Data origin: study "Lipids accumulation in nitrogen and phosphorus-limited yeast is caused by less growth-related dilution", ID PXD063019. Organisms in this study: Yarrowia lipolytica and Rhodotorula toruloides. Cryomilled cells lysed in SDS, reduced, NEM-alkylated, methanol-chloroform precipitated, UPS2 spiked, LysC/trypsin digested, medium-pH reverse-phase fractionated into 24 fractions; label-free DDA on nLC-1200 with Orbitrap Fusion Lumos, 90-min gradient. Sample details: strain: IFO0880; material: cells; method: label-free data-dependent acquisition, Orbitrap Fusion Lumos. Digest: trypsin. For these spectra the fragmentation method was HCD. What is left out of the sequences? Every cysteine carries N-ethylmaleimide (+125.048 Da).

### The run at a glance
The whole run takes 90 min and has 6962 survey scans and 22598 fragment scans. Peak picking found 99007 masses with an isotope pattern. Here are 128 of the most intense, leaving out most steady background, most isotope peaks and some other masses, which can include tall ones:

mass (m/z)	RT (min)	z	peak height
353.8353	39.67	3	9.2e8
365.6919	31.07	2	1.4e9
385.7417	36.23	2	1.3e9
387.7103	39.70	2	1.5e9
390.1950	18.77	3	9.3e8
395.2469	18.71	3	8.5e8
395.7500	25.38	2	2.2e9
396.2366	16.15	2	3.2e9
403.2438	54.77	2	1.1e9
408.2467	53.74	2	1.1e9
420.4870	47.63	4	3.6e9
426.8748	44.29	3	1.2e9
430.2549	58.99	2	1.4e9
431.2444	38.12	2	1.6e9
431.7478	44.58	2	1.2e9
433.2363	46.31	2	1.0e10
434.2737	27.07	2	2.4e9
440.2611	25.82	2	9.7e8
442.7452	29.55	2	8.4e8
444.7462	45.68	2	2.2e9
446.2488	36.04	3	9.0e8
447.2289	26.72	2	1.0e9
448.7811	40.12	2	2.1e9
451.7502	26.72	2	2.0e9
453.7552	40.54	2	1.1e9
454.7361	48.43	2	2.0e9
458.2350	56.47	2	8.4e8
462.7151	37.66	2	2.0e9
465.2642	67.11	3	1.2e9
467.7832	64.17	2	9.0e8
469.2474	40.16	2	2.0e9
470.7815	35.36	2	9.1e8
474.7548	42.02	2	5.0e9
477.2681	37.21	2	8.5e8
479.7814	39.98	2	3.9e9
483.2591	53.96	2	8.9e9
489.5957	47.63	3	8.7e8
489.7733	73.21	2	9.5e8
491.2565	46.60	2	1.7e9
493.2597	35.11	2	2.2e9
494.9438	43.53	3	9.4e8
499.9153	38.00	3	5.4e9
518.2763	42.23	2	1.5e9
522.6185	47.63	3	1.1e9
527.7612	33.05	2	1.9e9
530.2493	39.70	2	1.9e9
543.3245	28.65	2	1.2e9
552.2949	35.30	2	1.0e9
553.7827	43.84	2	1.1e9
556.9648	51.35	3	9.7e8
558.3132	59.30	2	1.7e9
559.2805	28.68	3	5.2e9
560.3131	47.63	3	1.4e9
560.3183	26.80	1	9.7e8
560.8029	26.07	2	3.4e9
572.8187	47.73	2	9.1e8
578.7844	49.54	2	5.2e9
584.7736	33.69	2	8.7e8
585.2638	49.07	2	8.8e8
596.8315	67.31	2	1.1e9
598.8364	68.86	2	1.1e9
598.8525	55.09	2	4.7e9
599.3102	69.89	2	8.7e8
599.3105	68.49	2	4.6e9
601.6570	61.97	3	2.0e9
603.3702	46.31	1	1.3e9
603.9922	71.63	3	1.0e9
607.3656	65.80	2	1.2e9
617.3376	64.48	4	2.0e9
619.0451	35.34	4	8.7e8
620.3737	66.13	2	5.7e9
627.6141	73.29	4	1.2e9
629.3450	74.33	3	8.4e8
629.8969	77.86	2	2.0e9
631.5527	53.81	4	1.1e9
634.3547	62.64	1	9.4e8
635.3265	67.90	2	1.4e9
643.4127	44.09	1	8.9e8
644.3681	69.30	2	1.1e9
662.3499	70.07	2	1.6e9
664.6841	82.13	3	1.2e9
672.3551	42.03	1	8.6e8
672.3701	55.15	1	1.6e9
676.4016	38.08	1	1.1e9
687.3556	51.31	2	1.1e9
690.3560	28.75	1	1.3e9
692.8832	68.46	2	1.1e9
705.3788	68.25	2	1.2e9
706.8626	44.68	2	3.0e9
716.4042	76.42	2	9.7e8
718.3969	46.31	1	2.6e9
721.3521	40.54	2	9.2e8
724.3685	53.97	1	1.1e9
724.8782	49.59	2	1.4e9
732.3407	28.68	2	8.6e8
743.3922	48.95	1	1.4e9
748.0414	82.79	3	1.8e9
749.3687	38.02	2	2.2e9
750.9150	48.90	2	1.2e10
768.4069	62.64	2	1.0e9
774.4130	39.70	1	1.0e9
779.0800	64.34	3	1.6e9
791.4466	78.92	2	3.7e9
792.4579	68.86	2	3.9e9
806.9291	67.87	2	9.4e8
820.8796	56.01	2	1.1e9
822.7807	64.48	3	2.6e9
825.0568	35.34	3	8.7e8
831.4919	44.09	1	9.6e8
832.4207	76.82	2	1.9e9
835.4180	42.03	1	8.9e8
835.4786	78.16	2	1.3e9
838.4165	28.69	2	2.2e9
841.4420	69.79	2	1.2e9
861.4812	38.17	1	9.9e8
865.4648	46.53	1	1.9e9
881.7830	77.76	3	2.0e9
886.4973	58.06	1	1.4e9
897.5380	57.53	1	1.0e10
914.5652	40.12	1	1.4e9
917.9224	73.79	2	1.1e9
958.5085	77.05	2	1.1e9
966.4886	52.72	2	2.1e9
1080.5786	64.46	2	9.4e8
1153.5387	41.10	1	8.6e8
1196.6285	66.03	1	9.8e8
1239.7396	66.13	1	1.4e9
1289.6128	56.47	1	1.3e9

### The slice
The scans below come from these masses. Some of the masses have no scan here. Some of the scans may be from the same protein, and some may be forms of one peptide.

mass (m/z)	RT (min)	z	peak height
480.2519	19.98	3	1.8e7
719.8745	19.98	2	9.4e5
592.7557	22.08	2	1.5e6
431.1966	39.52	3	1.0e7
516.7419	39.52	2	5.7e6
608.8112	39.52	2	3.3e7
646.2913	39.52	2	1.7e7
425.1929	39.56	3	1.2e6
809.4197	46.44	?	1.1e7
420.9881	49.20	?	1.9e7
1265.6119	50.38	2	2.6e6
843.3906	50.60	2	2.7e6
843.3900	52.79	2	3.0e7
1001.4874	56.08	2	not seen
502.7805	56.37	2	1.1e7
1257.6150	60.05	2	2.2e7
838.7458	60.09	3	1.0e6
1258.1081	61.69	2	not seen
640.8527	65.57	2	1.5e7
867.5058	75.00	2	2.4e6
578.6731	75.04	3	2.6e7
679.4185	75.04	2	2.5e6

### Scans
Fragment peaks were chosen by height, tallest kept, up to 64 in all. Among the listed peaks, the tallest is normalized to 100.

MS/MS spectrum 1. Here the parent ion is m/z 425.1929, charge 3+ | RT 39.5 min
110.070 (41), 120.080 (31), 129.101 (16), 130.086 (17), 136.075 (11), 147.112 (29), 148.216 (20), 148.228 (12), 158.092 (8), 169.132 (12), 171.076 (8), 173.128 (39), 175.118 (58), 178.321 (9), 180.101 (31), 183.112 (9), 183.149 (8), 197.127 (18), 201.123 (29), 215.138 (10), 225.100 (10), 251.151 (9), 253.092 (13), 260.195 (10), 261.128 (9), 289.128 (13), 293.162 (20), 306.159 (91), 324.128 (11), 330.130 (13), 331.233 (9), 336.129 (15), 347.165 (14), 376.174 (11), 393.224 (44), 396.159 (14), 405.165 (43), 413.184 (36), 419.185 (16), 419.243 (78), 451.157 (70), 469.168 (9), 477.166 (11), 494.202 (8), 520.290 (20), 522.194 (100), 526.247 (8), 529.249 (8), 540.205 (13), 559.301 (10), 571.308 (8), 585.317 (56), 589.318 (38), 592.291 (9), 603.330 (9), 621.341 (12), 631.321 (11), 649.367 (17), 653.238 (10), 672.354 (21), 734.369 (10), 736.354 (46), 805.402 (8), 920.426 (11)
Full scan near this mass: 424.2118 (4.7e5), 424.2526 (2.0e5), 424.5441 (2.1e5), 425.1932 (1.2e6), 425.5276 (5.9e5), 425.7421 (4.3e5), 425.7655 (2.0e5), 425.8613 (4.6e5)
Hits:
* ESHDAMT(-h2o)TLMR (about even, 60%)
Source protein: BY PROTMAP: gi|472587037|gb|EMS24536.1| pseudouridine synthase [Rhodosporidium toruloides NP11] (FGENESH: predicted gene_2.358, A0A0K3C8Y5), if the peptide is right
Identified fragments:
* 522.194 = b5-18
* 306.159 = y2
* 419.243 = y3
* 451.157 = b4-18
* 175.118 = y1
* 585.317 = y5-18
* 110.070 = imm. H
* 520.290 = y4
* 293.162 = y5-18^2
* 197.127 = TL-18 internal
* 419.185 = p-18^3
* 336.129 = b6^2
* 289.128 = y2-17
* 540.205 = b5
* 253.092 = HD internal
* 324.128 = HDA internal
* 920.426 = y8
* 734.369 = y6
* 653.238 = b6-18
* 225.100 = SH internal
* 215.138 = TL internal
* 469.168 = b4
* 603.330 = y5
* 805.402 = y7
* 158.092 = y1-17
* 529.249 = y9^2

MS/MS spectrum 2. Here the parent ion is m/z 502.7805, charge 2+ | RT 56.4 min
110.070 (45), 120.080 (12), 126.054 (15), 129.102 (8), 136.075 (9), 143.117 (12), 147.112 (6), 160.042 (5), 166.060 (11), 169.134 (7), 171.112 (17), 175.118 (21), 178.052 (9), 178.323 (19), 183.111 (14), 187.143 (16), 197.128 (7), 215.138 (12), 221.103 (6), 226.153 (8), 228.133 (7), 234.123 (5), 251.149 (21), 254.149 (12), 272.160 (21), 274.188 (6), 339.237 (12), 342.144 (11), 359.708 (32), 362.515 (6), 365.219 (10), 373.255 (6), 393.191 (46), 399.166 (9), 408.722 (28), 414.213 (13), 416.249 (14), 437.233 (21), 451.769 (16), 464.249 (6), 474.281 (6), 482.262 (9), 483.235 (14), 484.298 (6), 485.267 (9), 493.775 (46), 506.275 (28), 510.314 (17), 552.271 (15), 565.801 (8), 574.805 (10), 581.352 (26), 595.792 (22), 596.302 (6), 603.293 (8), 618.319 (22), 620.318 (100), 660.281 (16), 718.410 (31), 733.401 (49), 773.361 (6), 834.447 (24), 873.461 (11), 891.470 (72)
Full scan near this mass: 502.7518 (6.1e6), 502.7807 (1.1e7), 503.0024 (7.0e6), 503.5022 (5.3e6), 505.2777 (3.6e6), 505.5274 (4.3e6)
Hits:
* LGTLNLSMR (almost certain, 99%)
Source protein: histone deacetylase (AAT19DRAFT_13938, A0A2T0AAC2)
Identified fragments:
* 620.318 = y5
* 891.470 = y8
* 733.401 = y6
* 493.775 = p-18^2
* 393.191 = y3
* 506.275 = y4
* 408.722 = y7-18^2
* 834.447 = y7
* 437.233 = y8-18^2
* 175.118 = y1
* 272.160 = b3
* 171.112 = b2
* 187.143 = TL-28 internal
* 254.149 = b3-18
* 143.117 = a2
* 215.138 = TL internal
* 873.461 = y8-18
* 482.262 = b5-17
* 603.293 = y5-17
* 228.133 = LN internal
* 197.128 = TL-18 internal

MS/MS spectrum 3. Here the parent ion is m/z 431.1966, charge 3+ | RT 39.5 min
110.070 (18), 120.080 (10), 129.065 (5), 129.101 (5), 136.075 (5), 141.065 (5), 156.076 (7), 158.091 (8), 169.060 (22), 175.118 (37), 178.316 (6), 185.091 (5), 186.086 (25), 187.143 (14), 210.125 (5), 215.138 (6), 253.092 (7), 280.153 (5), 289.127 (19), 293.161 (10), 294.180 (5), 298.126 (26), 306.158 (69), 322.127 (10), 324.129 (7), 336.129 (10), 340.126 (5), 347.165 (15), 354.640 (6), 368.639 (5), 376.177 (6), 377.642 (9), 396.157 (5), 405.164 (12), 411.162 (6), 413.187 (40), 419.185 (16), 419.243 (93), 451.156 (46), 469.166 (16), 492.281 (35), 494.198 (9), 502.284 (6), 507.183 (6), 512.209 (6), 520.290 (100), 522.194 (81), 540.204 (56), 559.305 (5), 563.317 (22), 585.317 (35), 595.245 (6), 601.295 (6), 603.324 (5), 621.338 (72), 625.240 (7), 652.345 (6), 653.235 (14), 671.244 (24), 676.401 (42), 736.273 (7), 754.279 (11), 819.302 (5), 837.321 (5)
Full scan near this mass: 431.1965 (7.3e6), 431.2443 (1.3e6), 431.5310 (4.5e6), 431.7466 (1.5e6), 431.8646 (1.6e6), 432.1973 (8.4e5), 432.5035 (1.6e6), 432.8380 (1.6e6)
Hits:
* ESHDAMTTLMR (almost certain, 99%)
Source protein: BY PROTMAP: gi|472587037|gb|EMS24536.1| pseudouridine synthase [Rhodosporidium toruloides NP11] (FGENESH: predicted gene_2.358, A0A0K3C8Y5)
Identified fragments:
* 520.290 = y4
* 419.243 = y3
* 522.194 = b5-18
* 621.338 = y5
* 306.158 = y2
* 540.204 = b5
* 451.156 = b4-18
* 175.118 = y1
* 671.244 = b6
* 110.070 = imm. H
* 469.166 = b4
* 653.235 = b6-18
* 187.143 = TL-28 internal
* 754.279 = b7-18
* 336.129 = b6^2
* 377.642 = b7-18^2
* 158.091 = y1-17
* 253.092 = HD internal
* 324.129 = HDA internal
* 215.138 = TL internal
* 502.284 = y4-18
* 512.209 = a5
* 411.162 = SHDA internal
* 210.125 = y3^2
* 603.324 = y5-18
* 340.126 = SHD internal

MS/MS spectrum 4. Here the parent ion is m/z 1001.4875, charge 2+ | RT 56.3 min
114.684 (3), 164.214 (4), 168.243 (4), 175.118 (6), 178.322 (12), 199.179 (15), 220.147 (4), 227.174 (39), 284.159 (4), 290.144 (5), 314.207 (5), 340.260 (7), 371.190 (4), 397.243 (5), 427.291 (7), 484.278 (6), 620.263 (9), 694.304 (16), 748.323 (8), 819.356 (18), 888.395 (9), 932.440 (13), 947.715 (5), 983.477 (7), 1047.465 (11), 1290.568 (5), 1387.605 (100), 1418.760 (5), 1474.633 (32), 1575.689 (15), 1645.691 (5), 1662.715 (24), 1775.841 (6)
Hits:
* LLISTSPNEDLAQSNEDR (almost certain, 99%)
Source protein: BY PROTMAP: gi|472587037|gb|EMS24536.1| pseudouridine synthase [Rhodosporidium toruloides NP11] (FGENESH: predicted gene_2.358, A0A0K3C8Y5)
Identified fragments:
* 1387.605 = y12
* 227.174 = b2
* 1474.633 = y13
* 1662.715 = y15
* 819.356 = y7
* 694.304 = y12^2
* 199.179 = a2
* 1575.689 = y14
* 932.440 = y8
* 1047.465 = y9
* 620.263 = y5
* 888.395 = y16^2
* 748.323 = y6
* 340.260 = b3
* 427.291 = b4
* 175.118 = y1
* 1645.691 = y15-17
* 290.144 = y2
* 314.207 = LIS internal
* 1290.568 = y11

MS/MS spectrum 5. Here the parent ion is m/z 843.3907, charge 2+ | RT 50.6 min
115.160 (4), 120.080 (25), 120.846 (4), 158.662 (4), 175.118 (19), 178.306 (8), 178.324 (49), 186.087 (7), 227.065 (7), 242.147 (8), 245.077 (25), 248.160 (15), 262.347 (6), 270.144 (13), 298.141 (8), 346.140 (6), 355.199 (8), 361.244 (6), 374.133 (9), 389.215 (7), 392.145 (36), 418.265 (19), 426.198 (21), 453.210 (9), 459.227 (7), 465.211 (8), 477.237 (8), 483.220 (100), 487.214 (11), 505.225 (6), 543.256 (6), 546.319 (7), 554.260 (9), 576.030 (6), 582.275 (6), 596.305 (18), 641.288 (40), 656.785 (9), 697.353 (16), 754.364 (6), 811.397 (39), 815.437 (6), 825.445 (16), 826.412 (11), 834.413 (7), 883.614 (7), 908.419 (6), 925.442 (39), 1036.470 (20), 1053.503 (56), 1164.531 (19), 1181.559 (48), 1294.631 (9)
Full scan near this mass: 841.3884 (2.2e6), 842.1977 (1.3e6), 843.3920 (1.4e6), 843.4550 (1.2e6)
Hits:
* EDFLQQNGISTYDR (almost certain, 99%)
Source protein: V-type proton ATPase catalytic subunit A (FGENESH: predicted gene_7.230, A0A0K3CE16)
Identified fragments:
* 1053.503 = y9
* 1181.559 = y10
* 641.288 = y5
* 925.442 = y8
* 811.397 = y7
* 392.145 = b3
* 120.080 = imm. F
* 245.077 = b2
* 1036.470 = y9-17
* 175.118 = y1
* 1164.531 = y10-17
* 487.214 = b4-18
* 1294.631 = y11
* 374.133 = b3-18
* 554.260 = y4
* 453.210 = y3
* 477.237 = a4
* 227.065 = b2-18
* 389.215 = FLQ internal
* 582.275 = y10-18^2
* 908.419 = y8-17
* 754.364 = y6
* 505.225 = b4

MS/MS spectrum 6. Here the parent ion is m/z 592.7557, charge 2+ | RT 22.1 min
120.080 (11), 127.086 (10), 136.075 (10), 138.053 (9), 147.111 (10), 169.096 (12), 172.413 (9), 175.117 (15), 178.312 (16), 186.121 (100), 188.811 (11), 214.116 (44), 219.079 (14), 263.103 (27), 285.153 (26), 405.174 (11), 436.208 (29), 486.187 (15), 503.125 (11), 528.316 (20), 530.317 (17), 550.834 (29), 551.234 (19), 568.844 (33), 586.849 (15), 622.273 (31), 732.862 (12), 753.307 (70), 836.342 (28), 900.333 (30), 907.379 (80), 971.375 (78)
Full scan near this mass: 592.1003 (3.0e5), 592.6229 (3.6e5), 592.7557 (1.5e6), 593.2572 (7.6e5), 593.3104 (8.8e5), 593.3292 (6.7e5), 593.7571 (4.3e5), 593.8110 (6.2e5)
Hits:
* NVAM(ox)MADSSSR (almost certain, 98%)
Source protein: V-type proton ATPase catalytic subunit A (FGENESH: predicted gene_7.230, A0A0K3CE16)
Identified fragments:
* 186.121 = a2
* 907.379 = y9-64
* 971.375 = y9
* 753.307 = y7
* 214.116 = b2
* 622.273 = y6
* 900.333 = y8
* 436.208 = y4
* 836.342 = y8-64
* 285.153 = b3
* 551.234 = y5
* 175.117 = y1
* 486.187 = y9^2
* 219.079 = AM(ox) internal

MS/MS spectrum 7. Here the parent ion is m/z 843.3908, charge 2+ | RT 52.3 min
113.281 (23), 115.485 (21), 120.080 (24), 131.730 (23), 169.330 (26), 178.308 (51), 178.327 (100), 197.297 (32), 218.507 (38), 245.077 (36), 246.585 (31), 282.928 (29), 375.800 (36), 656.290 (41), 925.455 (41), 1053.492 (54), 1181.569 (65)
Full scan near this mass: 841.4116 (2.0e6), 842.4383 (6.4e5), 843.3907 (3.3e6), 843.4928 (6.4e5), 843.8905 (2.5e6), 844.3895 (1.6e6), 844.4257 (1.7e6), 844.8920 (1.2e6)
Same precursor as scan 5, but 2 min later. Shared peaks include that scan's b2, y8, y9 and y10.
Hits:
* EDFLQQNGISTYDR (highly likely, 90%)
Source protein: V-type proton ATPase catalytic subunit A (FGENESH: predicted gene_7.230, A0A0K3CE16)
Identified fragments:
* 1181.569 = y10
* 1053.492 = y9
* 925.455 = y8
* 245.077 = b2
* 120.080 = imm. F

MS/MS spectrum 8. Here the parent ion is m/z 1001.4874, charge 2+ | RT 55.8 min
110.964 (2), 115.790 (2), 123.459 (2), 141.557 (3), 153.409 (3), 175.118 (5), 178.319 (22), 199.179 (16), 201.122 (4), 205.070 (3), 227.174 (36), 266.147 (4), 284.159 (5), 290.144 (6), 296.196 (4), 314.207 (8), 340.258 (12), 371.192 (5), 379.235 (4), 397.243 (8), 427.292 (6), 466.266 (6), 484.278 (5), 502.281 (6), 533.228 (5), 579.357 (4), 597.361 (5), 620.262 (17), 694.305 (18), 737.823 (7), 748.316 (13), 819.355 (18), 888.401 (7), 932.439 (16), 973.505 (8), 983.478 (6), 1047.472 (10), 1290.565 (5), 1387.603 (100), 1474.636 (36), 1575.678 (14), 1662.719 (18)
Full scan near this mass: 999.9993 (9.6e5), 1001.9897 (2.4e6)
The same precursor as scan 4. Shared peaks include scan 4's y9, y11, y12, y12^2, y13, y14, y15 and y16^2.
Hits:
* LLISTSPNEDLAQSNEDR (almost certain, 99%)
Source protein: BY PROTMAP: gi|472587037|gb|EMS24536.1| pseudouridine synthase [Rhodosporidium toruloides NP11] (FGENESH: predicted gene_2.358, A0A0K3C8Y5)
Identified fragments:
* 1387.603 = y12
* 227.174 = b2
* 1474.636 = y13
* 819.355 = y7
* 1662.719 = y15
* 694.305 = y12^2
* 620.262 = y5
* 199.179 = a2
* 932.439 = y8
* 1575.678 = y14
* 748.316 = y6
* 340.258 = b3
* 1047.472 = y9
* 314.207 = LIS internal
* 737.823 = y13^2
* 888.401 = y16^2
* 290.144 = y2
* 427.292 = b4
* 1290.565 = y11
* 533.228 = y4
* 597.361 = b6-18
* 175.118 = y1
* 201.122 = IS internal
* 296.196 = LIS-18 internal

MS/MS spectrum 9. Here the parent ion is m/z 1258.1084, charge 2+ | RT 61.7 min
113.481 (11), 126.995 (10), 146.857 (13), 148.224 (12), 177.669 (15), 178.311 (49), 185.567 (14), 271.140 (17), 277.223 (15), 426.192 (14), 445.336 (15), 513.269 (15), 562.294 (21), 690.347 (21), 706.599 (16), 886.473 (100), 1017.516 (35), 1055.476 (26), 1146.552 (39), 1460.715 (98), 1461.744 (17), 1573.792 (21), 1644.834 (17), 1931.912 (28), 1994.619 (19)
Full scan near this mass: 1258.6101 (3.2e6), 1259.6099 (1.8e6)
Hits:
* AGAIAEAN(deam)GDAIGGTVEMPVQGTSAAR (highly likely, 90%)
Source protein: histone deacetylase (AAT19DRAFT_13938, A0A2T0AAC2)
Identified fragments:
* 886.473 = y9
* 1460.715 = y15
* 1146.552 = y11
* 1017.516 = y10
* 1931.912 = y20
* 1573.792 = y16
* 690.347 = y7
* 562.294 = y6
* 1644.834 = y17
* 513.269 = b6

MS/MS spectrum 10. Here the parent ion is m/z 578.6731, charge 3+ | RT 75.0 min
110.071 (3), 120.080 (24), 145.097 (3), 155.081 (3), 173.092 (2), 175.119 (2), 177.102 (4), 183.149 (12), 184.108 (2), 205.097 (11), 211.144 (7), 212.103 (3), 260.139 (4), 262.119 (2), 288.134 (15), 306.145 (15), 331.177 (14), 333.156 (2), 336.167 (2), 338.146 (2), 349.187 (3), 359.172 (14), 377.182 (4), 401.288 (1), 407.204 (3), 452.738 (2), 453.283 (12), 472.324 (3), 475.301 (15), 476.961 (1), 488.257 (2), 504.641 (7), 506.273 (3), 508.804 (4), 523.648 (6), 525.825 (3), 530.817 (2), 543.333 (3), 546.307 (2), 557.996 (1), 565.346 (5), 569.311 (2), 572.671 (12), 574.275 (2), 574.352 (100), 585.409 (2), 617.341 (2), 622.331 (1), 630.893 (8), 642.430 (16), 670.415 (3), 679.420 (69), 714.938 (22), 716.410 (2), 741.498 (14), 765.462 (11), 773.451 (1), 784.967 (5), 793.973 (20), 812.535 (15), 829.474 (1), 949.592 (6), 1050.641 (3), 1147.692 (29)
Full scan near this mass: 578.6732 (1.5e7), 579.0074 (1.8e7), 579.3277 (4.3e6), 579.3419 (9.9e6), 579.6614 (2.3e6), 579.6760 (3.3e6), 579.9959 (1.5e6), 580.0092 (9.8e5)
Hits:
* FGTAPIPTHAVGLALLR (almost certain, 99%)
Source protein: BY PROTMAP: gi|472587037|gb|EMS24536.1| pseudouridine synthase [Rhodosporidium toruloides NP11] (FGENESH: predicted gene_2.358, A0A0K3C8Y5)
Identified fragments:
* 574.352 = y11^2
* 679.420 = y13^2
* 1147.692 = y11
* 120.080 = imm. F
* 714.938 = y14^2
* 793.973 = y16^2
* 642.430 = y6
* 812.535 = y8
* 306.145 = b3
* 288.134 = b3-18
* 475.301 = y9^2
* 359.172 = b4-18
* 741.498 = y7
* 572.671 = p-18^3
* 183.149 = PI-28 internal
* 765.462 = y15^2
* 205.097 = b2
* 630.893 = y12^2
* 211.144 = PI internal
* 949.592 = y9
* 565.346 = y11-18^2
* 784.967 = y16-18^2
* 177.102 = a2
* 377.182 = b4
* 349.187 = a4
* 1050.641 = y10
* 407.204 = PTHA internal
* 506.273 = PTHAV internal
* 525.825 = y10^2
* 110.071 = imm. H
* 472.324 = y4
* 155.081 = TA-18 internal
* 670.415 = y13-18^2
* 145.097 = TA-28 internal
* 617.341 = PIPTHA internal
* 488.257 = b10-18^2
* 175.119 = y1
* 585.409 = y5
* 173.092 = TA internal
* 452.738 = b9-18^2
* 546.307 = PIPTH internal
* 336.167 = PTH internal
* 569.311 = b6-18
* 401.288 = y3
* 476.961 = y14^3

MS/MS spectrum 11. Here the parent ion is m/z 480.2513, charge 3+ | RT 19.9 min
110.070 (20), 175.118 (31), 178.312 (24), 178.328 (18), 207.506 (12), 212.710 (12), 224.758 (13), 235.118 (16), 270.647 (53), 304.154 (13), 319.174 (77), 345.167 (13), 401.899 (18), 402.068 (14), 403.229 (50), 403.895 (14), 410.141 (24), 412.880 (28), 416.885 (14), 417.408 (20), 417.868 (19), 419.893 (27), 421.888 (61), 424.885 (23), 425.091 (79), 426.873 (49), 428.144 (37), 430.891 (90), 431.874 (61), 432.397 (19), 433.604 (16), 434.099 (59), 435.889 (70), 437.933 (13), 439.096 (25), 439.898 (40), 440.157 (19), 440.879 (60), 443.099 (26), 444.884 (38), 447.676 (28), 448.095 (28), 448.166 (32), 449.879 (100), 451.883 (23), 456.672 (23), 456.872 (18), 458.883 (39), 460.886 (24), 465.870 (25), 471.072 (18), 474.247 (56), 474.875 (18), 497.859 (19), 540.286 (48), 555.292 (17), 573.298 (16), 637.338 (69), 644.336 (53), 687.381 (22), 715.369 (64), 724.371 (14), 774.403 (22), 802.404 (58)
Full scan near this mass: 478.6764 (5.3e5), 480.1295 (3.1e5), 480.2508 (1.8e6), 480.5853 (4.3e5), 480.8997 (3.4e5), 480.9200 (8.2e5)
Hits:
* DRVTTAASPHVER (almost certain, 99%)
Source protein: RHTO0S06e07778g2_1 (RHTO0S_06e07778g, A0A061AW83)
Identified fragments:
* 319.174 = y5^2
* 637.338 = y5
* 715.369 = b7
* 802.404 = b8
* 474.247 = p-18^3
* 644.336 = b6
* 270.647 = y4^2
* 403.229 = y3
* 540.286 = y4
* 175.118 = y1
* 774.403 = a8
* 110.070 = imm. H
* 555.292 = b5-18
* 573.298 = b5
* 724.371 = y6

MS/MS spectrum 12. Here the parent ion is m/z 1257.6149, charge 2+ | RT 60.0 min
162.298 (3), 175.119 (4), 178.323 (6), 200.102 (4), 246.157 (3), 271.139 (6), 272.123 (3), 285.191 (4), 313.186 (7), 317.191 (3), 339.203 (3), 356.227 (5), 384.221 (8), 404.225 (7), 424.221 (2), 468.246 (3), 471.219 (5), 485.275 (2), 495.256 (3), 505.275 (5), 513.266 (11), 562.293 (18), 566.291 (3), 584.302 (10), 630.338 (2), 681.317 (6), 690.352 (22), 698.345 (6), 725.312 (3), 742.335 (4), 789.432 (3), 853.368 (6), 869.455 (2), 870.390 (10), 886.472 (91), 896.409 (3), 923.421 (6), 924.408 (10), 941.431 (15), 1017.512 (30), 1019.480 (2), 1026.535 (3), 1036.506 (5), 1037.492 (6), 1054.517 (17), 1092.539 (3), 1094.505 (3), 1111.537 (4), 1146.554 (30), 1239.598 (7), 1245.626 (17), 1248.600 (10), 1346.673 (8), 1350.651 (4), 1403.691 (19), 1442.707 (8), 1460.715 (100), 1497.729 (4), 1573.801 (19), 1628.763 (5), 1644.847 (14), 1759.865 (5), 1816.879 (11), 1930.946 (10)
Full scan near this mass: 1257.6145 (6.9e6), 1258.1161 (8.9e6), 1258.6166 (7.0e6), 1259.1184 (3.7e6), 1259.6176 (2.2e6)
Against scan 9, the neutral mass is about 0.99 Da lighter. Recurring here: that scan's y6, y7, y9, y10, y11, y15, y16 and y17. Moved by the same mass: that scan's y20 to 1930.946.
Hits:
* AGAIAEANGDAIGGTVEMPVQGTSAAR (almost certain, 99%)
Source protein: histone deacetylase (AAT19DRAFT_13938, A0A2T0AAC2)
Identified fragments:
* 1460.715 = y15
* 886.472 = y9
* 1146.554 = y11
* 1017.512 = y10
* 690.352 = y7
* 1403.691 = y14
* 1573.801 = y16
* 562.293 = y6
* 1245.626 = y12
* 1054.517 = b12
* 941.431 = b11
* 1644.847 = y17
* 513.266 = b6
* 1816.879 = y19
* 1930.946 = y20
* 870.390 = b10
* 1248.600 = p-18^2
* 924.408 = b11-17
* 584.302 = b7
* 1346.673 = y13
* 1442.707 = y15-18
* 384.221 = b5
* 313.186 = b4
* 404.225 = y4
* 853.368 = b10-17
* 681.317 = b8-17
* 698.345 = b8
* 923.421 = b11-18
* 1037.492 = b12-17
* 356.227 = a5
* 1759.865 = y18
* 1628.763 = b18
* 505.275 = y5
* 1036.506 = b12-18
* 175.119 = y1
* 1497.729 = b17
* 285.191 = a4
* 1111.537 = b13
* 1350.651 = b16-18
* 200.102 = b3
* 495.256 = b6-18
* 566.291 = b7-18
* 246.157 = y2
* 317.191 = y3
* 1094.505 = b13-17
* 272.123 = AEA internal
* 485.275 = a6
* 869.455 = y9-17

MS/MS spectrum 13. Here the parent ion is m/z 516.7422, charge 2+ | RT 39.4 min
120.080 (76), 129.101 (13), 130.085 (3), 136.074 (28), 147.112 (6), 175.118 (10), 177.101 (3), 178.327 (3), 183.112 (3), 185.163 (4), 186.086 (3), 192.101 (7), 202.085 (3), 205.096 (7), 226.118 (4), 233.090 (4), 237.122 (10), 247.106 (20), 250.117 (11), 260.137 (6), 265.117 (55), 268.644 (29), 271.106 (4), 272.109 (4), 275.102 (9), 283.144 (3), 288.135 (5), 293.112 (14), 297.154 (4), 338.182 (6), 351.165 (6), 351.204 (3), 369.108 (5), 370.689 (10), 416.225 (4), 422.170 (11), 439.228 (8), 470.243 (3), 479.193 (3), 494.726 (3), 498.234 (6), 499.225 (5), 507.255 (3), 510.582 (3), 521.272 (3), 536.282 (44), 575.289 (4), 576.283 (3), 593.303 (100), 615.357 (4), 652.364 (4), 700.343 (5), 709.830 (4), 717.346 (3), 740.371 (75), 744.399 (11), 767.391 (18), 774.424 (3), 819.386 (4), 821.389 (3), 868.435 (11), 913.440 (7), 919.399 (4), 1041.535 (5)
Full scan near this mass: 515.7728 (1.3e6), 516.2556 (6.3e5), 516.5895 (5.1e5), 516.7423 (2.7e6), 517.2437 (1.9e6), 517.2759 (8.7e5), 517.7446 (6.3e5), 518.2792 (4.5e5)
Hits:
* EYFGPTYR (almost certain, 99%)
Source protein: histone deacetylase (AAT19DRAFT_13938, A0A2T0AAC2)
Identified fragments:
* 593.303 = y5
* 120.080 = imm. F
* 740.371 = y6
* 265.117 = a2
* 536.282 = y4
* 268.644 = y4^2
* 136.074 = imm. Y
* 293.112 = b2
* 422.170 = b3-18
* 370.689 = y6^2
* 175.118 = y1
* 275.102 = b2-18
* 439.228 = y3
* 205.096 = FG internal
* 338.182 = y2
* 297.154 = y5^2
* 575.289 = y5-18
* 479.193 = b4-18
* 177.101 = FG-28 internal

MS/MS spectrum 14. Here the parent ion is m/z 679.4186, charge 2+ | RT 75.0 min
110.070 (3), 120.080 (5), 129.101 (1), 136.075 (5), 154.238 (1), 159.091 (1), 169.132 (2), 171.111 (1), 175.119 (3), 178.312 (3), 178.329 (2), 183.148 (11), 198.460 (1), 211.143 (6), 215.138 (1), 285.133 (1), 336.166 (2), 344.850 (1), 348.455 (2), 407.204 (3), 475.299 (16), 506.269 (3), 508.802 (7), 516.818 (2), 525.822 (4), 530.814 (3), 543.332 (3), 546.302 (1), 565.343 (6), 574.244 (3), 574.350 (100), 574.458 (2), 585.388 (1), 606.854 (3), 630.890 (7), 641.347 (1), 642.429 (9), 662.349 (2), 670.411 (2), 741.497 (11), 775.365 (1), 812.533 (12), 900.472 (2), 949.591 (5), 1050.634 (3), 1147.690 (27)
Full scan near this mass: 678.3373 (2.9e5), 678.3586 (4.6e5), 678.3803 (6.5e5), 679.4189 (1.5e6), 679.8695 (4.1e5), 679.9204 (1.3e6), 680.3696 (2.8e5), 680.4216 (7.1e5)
Compared with scan 10, this peptide measures about 376.17 Da lighter. The two peak together, so the shorter may have broken off the longer in the ion source. Shared peaks include scan 10's y8, y9, y9^2, y10, y10^2, y11, y11^2 and y12^2.
Hits:
* PIPTHAVGLALLR (almost certain, 99%)
Source protein: BY PROTMAP: gi|472587037|gb|EMS24536.1| pseudouridine synthase [Rhodosporidium toruloides NP11] (FGENESH: predicted gene_2.358, A0A0K3C8Y5)
Identified fragments:
* 574.350 = y11^2
* 1147.690 = y11
* 475.299 = y9^2
* 812.533 = y8
* 183.148 = a2
* 741.497 = y7
* 642.429 = y6
* 630.890 = y12^2
* 565.343 = y11-18^2
* 211.143 = b2
* 949.591 = y9
* 525.822 = y10^2
* 110.070 = imm. H
* 506.269 = PTHAV internal
* 175.119 = y1
* 407.204 = PTHA internal
* 1050.634 = y10
* 336.166 = PTH internal
* 670.411 = p-18^2
* 516.818 = y10-18^2
* 171.111 = AV internal
* 546.302 = b5

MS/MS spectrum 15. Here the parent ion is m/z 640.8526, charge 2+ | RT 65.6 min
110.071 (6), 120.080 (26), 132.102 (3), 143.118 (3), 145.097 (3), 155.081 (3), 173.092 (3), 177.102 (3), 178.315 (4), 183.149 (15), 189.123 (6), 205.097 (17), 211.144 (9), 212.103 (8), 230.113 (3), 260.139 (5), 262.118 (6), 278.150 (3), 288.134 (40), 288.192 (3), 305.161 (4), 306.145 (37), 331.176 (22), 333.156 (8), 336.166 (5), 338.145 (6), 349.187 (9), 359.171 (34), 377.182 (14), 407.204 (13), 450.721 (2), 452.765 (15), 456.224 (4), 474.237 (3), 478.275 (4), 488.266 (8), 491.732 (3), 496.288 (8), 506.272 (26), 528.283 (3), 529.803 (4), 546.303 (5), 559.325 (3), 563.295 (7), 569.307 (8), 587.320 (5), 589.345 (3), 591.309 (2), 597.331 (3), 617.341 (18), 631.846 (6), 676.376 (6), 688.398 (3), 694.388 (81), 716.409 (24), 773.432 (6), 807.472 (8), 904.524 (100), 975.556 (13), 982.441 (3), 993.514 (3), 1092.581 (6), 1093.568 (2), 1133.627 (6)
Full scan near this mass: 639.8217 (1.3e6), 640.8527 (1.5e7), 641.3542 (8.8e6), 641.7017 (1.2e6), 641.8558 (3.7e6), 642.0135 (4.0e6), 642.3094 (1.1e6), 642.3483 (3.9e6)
Compared with scan 10, this peptide measures about 453.31 Da lighter. The peaks in common include that scan's b2, b3 and b4. Shifted by that mass: that scan's y5 to 132.102 (y1 here), y6 to 189.123 (y2 here), y7 to 288.192 (y3 here), y9 to 496.288 (y5 here), y10 to 597.331 (y6 here).
Hits:
* FGTAPIPTHAVGL (almost certain, 99%)
Source protein: BY PROTMAP: gi|472587037|gb|EMS24536.1| pseudouridine synthase [Rhodosporidium toruloides NP11] (FGENESH: predicted gene_2.358, A0A0K3C8Y5)
Identified fragments:
* 904.524 = y9
* 694.388 = y7
* 288.134 = b3-18
* 306.145 = b3
* 359.171 = b4-18
* 120.080 = imm. F
* 506.272 = PTHAV internal
* 617.341 = PIPTHA internal
* 205.097 = b2
* 452.765 = y9^2
* 183.149 = PI-28 internal
* 377.182 = b4
* 407.204 = PTHA internal
* 975.556 = y10
* 211.144 = PI internal
* 349.187 = a4
* 807.472 = y8
* 496.288 = y5
* 212.103 = GTA-18 internal
* 569.307 = b6-18
* 563.295 = PTHAVG internal
* 1092.581 = b11
* 1133.627 = y12
* 631.846 = p-18^2
* 189.123 = y2
* 110.071 = imm. H
* 676.376 = y7-18
* 546.303 = PIPTH internal
* 587.320 = b6
* 336.166 = PTH internal
* 529.803 = y11-18^2
* 456.224 = b5-18
* 155.081 = TA-18 internal
* 173.092 = TA internal
* 993.514 = b10
* 474.237 = b5
* 278.150 = a3
* 597.331 = y6
* 145.097 = TA-28 internal
* 177.102 = a2
* 559.325 = a6
* 288.192 = y3
* 230.113 = GTA internal
* 132.102 = y1

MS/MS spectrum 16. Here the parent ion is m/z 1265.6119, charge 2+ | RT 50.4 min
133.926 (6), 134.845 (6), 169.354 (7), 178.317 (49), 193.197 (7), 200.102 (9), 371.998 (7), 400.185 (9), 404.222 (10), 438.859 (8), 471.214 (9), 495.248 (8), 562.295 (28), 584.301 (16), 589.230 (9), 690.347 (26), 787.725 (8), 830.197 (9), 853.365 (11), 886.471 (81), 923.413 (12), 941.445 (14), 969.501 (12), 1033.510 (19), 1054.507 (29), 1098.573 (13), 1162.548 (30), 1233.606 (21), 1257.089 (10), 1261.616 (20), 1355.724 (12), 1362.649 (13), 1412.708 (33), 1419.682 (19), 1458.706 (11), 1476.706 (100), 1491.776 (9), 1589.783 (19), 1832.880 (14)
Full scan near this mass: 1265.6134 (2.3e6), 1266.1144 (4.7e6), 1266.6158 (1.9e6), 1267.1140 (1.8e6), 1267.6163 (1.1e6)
Relative to scan 12, this peptide measures about 15.99 Da heavier. Shared peaks include scan 12's b3, b7, b11, b12, y4, y6, y7 and y9. Moved by the same mass: scan 12's y10 to 1033.510, y11 to 1162.548, y12 to 1261.616, y13 to 1362.649, y14 to 1419.682.
Hits:
* AGAIAEANGDAIGGTVEM(ox)PVQGTSAAR (almost certain, 99%)
Source protein: histone deacetylase (AAT19DRAFT_13938, A0A2T0AAC2)
Identified fragments:
* 1476.706 = y15
* 886.471 = y9
* 1412.708 = y15-64
* 1162.548 = y11
* 1054.507 = b12
* 562.295 = y6
* 690.347 = y7
* 1233.606 = p-64^2
* 1261.616 = y12
* 1419.682 = y14
* 1033.510 = y10
* 1589.783 = y16
* 584.301 = b7
* 1832.880 = y19
* 941.445 = b11
* 1362.649 = y13
* 923.413 = b11-18
* 969.501 = y10-64
* 1458.706 = y15-18
* 853.365 = b10-17
* 1257.089 = p-17^2
* 404.222 = y4
* 200.102 = b3
* 495.248 = b6-18

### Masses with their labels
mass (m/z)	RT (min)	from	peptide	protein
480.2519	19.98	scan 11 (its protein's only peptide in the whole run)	DRVTTAASPHVER	RHTO0S06e07778g2_1 (A0A061AW83) (rests on one peptide)
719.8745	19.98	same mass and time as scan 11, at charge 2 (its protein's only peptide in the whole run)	DRVTTAASPHVER	RHTO0S06e07778g2_1 (A0A061AW83) (rests on one peptide)
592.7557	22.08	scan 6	NVAM(ox)MADSSSR	V-type proton ATPase catalytic subunit A (A0A0K3CE16)
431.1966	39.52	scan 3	ESHDAMTTLMR	BY PROTMAP: gi|472587037|gb|EMS24536.1| pseudouridine synthase [Rhodosporidium toruloides NP11] (A0A0K3C8Y5)
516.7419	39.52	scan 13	EYFGPTYR	histone deacetylase (A0A2T0AAC2)
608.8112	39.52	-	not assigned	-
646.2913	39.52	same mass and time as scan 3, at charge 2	ESHDAMTTLMR	BY PROTMAP: gi|472587037|gb|EMS24536.1| pseudouridine synthase [Rhodosporidium toruloides NP11] (A0A0K3C8Y5)
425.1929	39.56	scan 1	ESHDAMT(-h2o)TLMR (uncertain)	BY PROTMAP: gi|472587037|gb|EMS24536.1| pseudouridine synthase [Rhodosporidium toruloides NP11] (A0A0K3C8Y5), if the peptide is right
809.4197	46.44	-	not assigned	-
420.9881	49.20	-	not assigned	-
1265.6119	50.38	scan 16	AGAIAEANGDAIGGTVEM(ox)PVQGTSAAR	histone deacetylase (A0A2T0AAC2)
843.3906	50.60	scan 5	EDFLQQNGISTYDR	V-type proton ATPase catalytic subunit A (A0A0K3CE16)
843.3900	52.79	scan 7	EDFLQQNGISTYDR	V-type proton ATPase catalytic subunit A (A0A0K3CE16)
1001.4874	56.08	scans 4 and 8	LLISTSPNEDLAQSNEDR	BY PROTMAP: gi|472587037|gb|EMS24536.1| pseudouridine synthase [Rhodosporidium toruloides NP11] (A0A0K3C8Y5)
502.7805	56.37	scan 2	LGTLNLSMR	histone deacetylase (A0A2T0AAC2)
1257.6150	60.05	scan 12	AGAIAEANGDAIGGTVEMPVQGTSAAR	histone deacetylase (A0A2T0AAC2)
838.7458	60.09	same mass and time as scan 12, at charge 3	AGAIAEANGDAIGGTVEMPVQGTSAAR	histone deacetylase (A0A2T0AAC2)
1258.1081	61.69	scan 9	AGAIAEAN(deam)GDAIGGTVEMPVQGTSAAR	histone deacetylase (A0A2T0AAC2)
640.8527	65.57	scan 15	FGTAPIPTHAVGL	BY PROTMAP: gi|472587037|gb|EMS24536.1| pseudouridine synthase [Rhodosporidium toruloides NP11] (A0A0K3C8Y5)
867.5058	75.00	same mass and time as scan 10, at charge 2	FGTAPIPTHAVGLALLR	BY PROTMAP: gi|472587037|gb|EMS24536.1| pseudouridine synthase [Rhodosporidium toruloides NP11] (A0A0K3C8Y5)
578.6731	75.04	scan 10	FGTAPIPTHAVGLALLR	BY PROTMAP: gi|472587037|gb|EMS24536.1| pseudouridine synthase [Rhodosporidium toruloides NP11] (A0A0K3C8Y5)
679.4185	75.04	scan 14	PIPTHAVGLALLR	BY PROTMAP: gi|472587037|gb|EMS24536.1| pseudouridine synthase [Rhodosporidium toruloides NP11] (A0A0K3C8Y5)

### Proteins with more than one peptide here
- Scans 2, 9, 12, 13 and 16: 3 peptides of histone deacetylase (AAT19DRAFT_13938, A0A2T0AAC2). These scans cover residues 288-296, 352-359 and 549-575 of its 601 residues.
- Scans 3, 4, 8, 10, 14 and 15: 5 peptides of BY PROTMAP: gi|472587037|gb|EMS24536.1| pseudouridine synthase [Rhodosporidium toruloides NP11] (FGENESH: predicted gene_2.358, A0A0K3C8Y5). These scans cover residues 310-320, 455-471 and 716-733 of its 812 residues. Scan 1 may belong here too.
- Scans 5, 6 and 7: 2 peptides of V-type proton ATPase catalytic subunit A (FGENESH: predicted gene_7.230, A0A0K3CE16). These scans cover residues 348-358 and 522-535 of its 631 residues.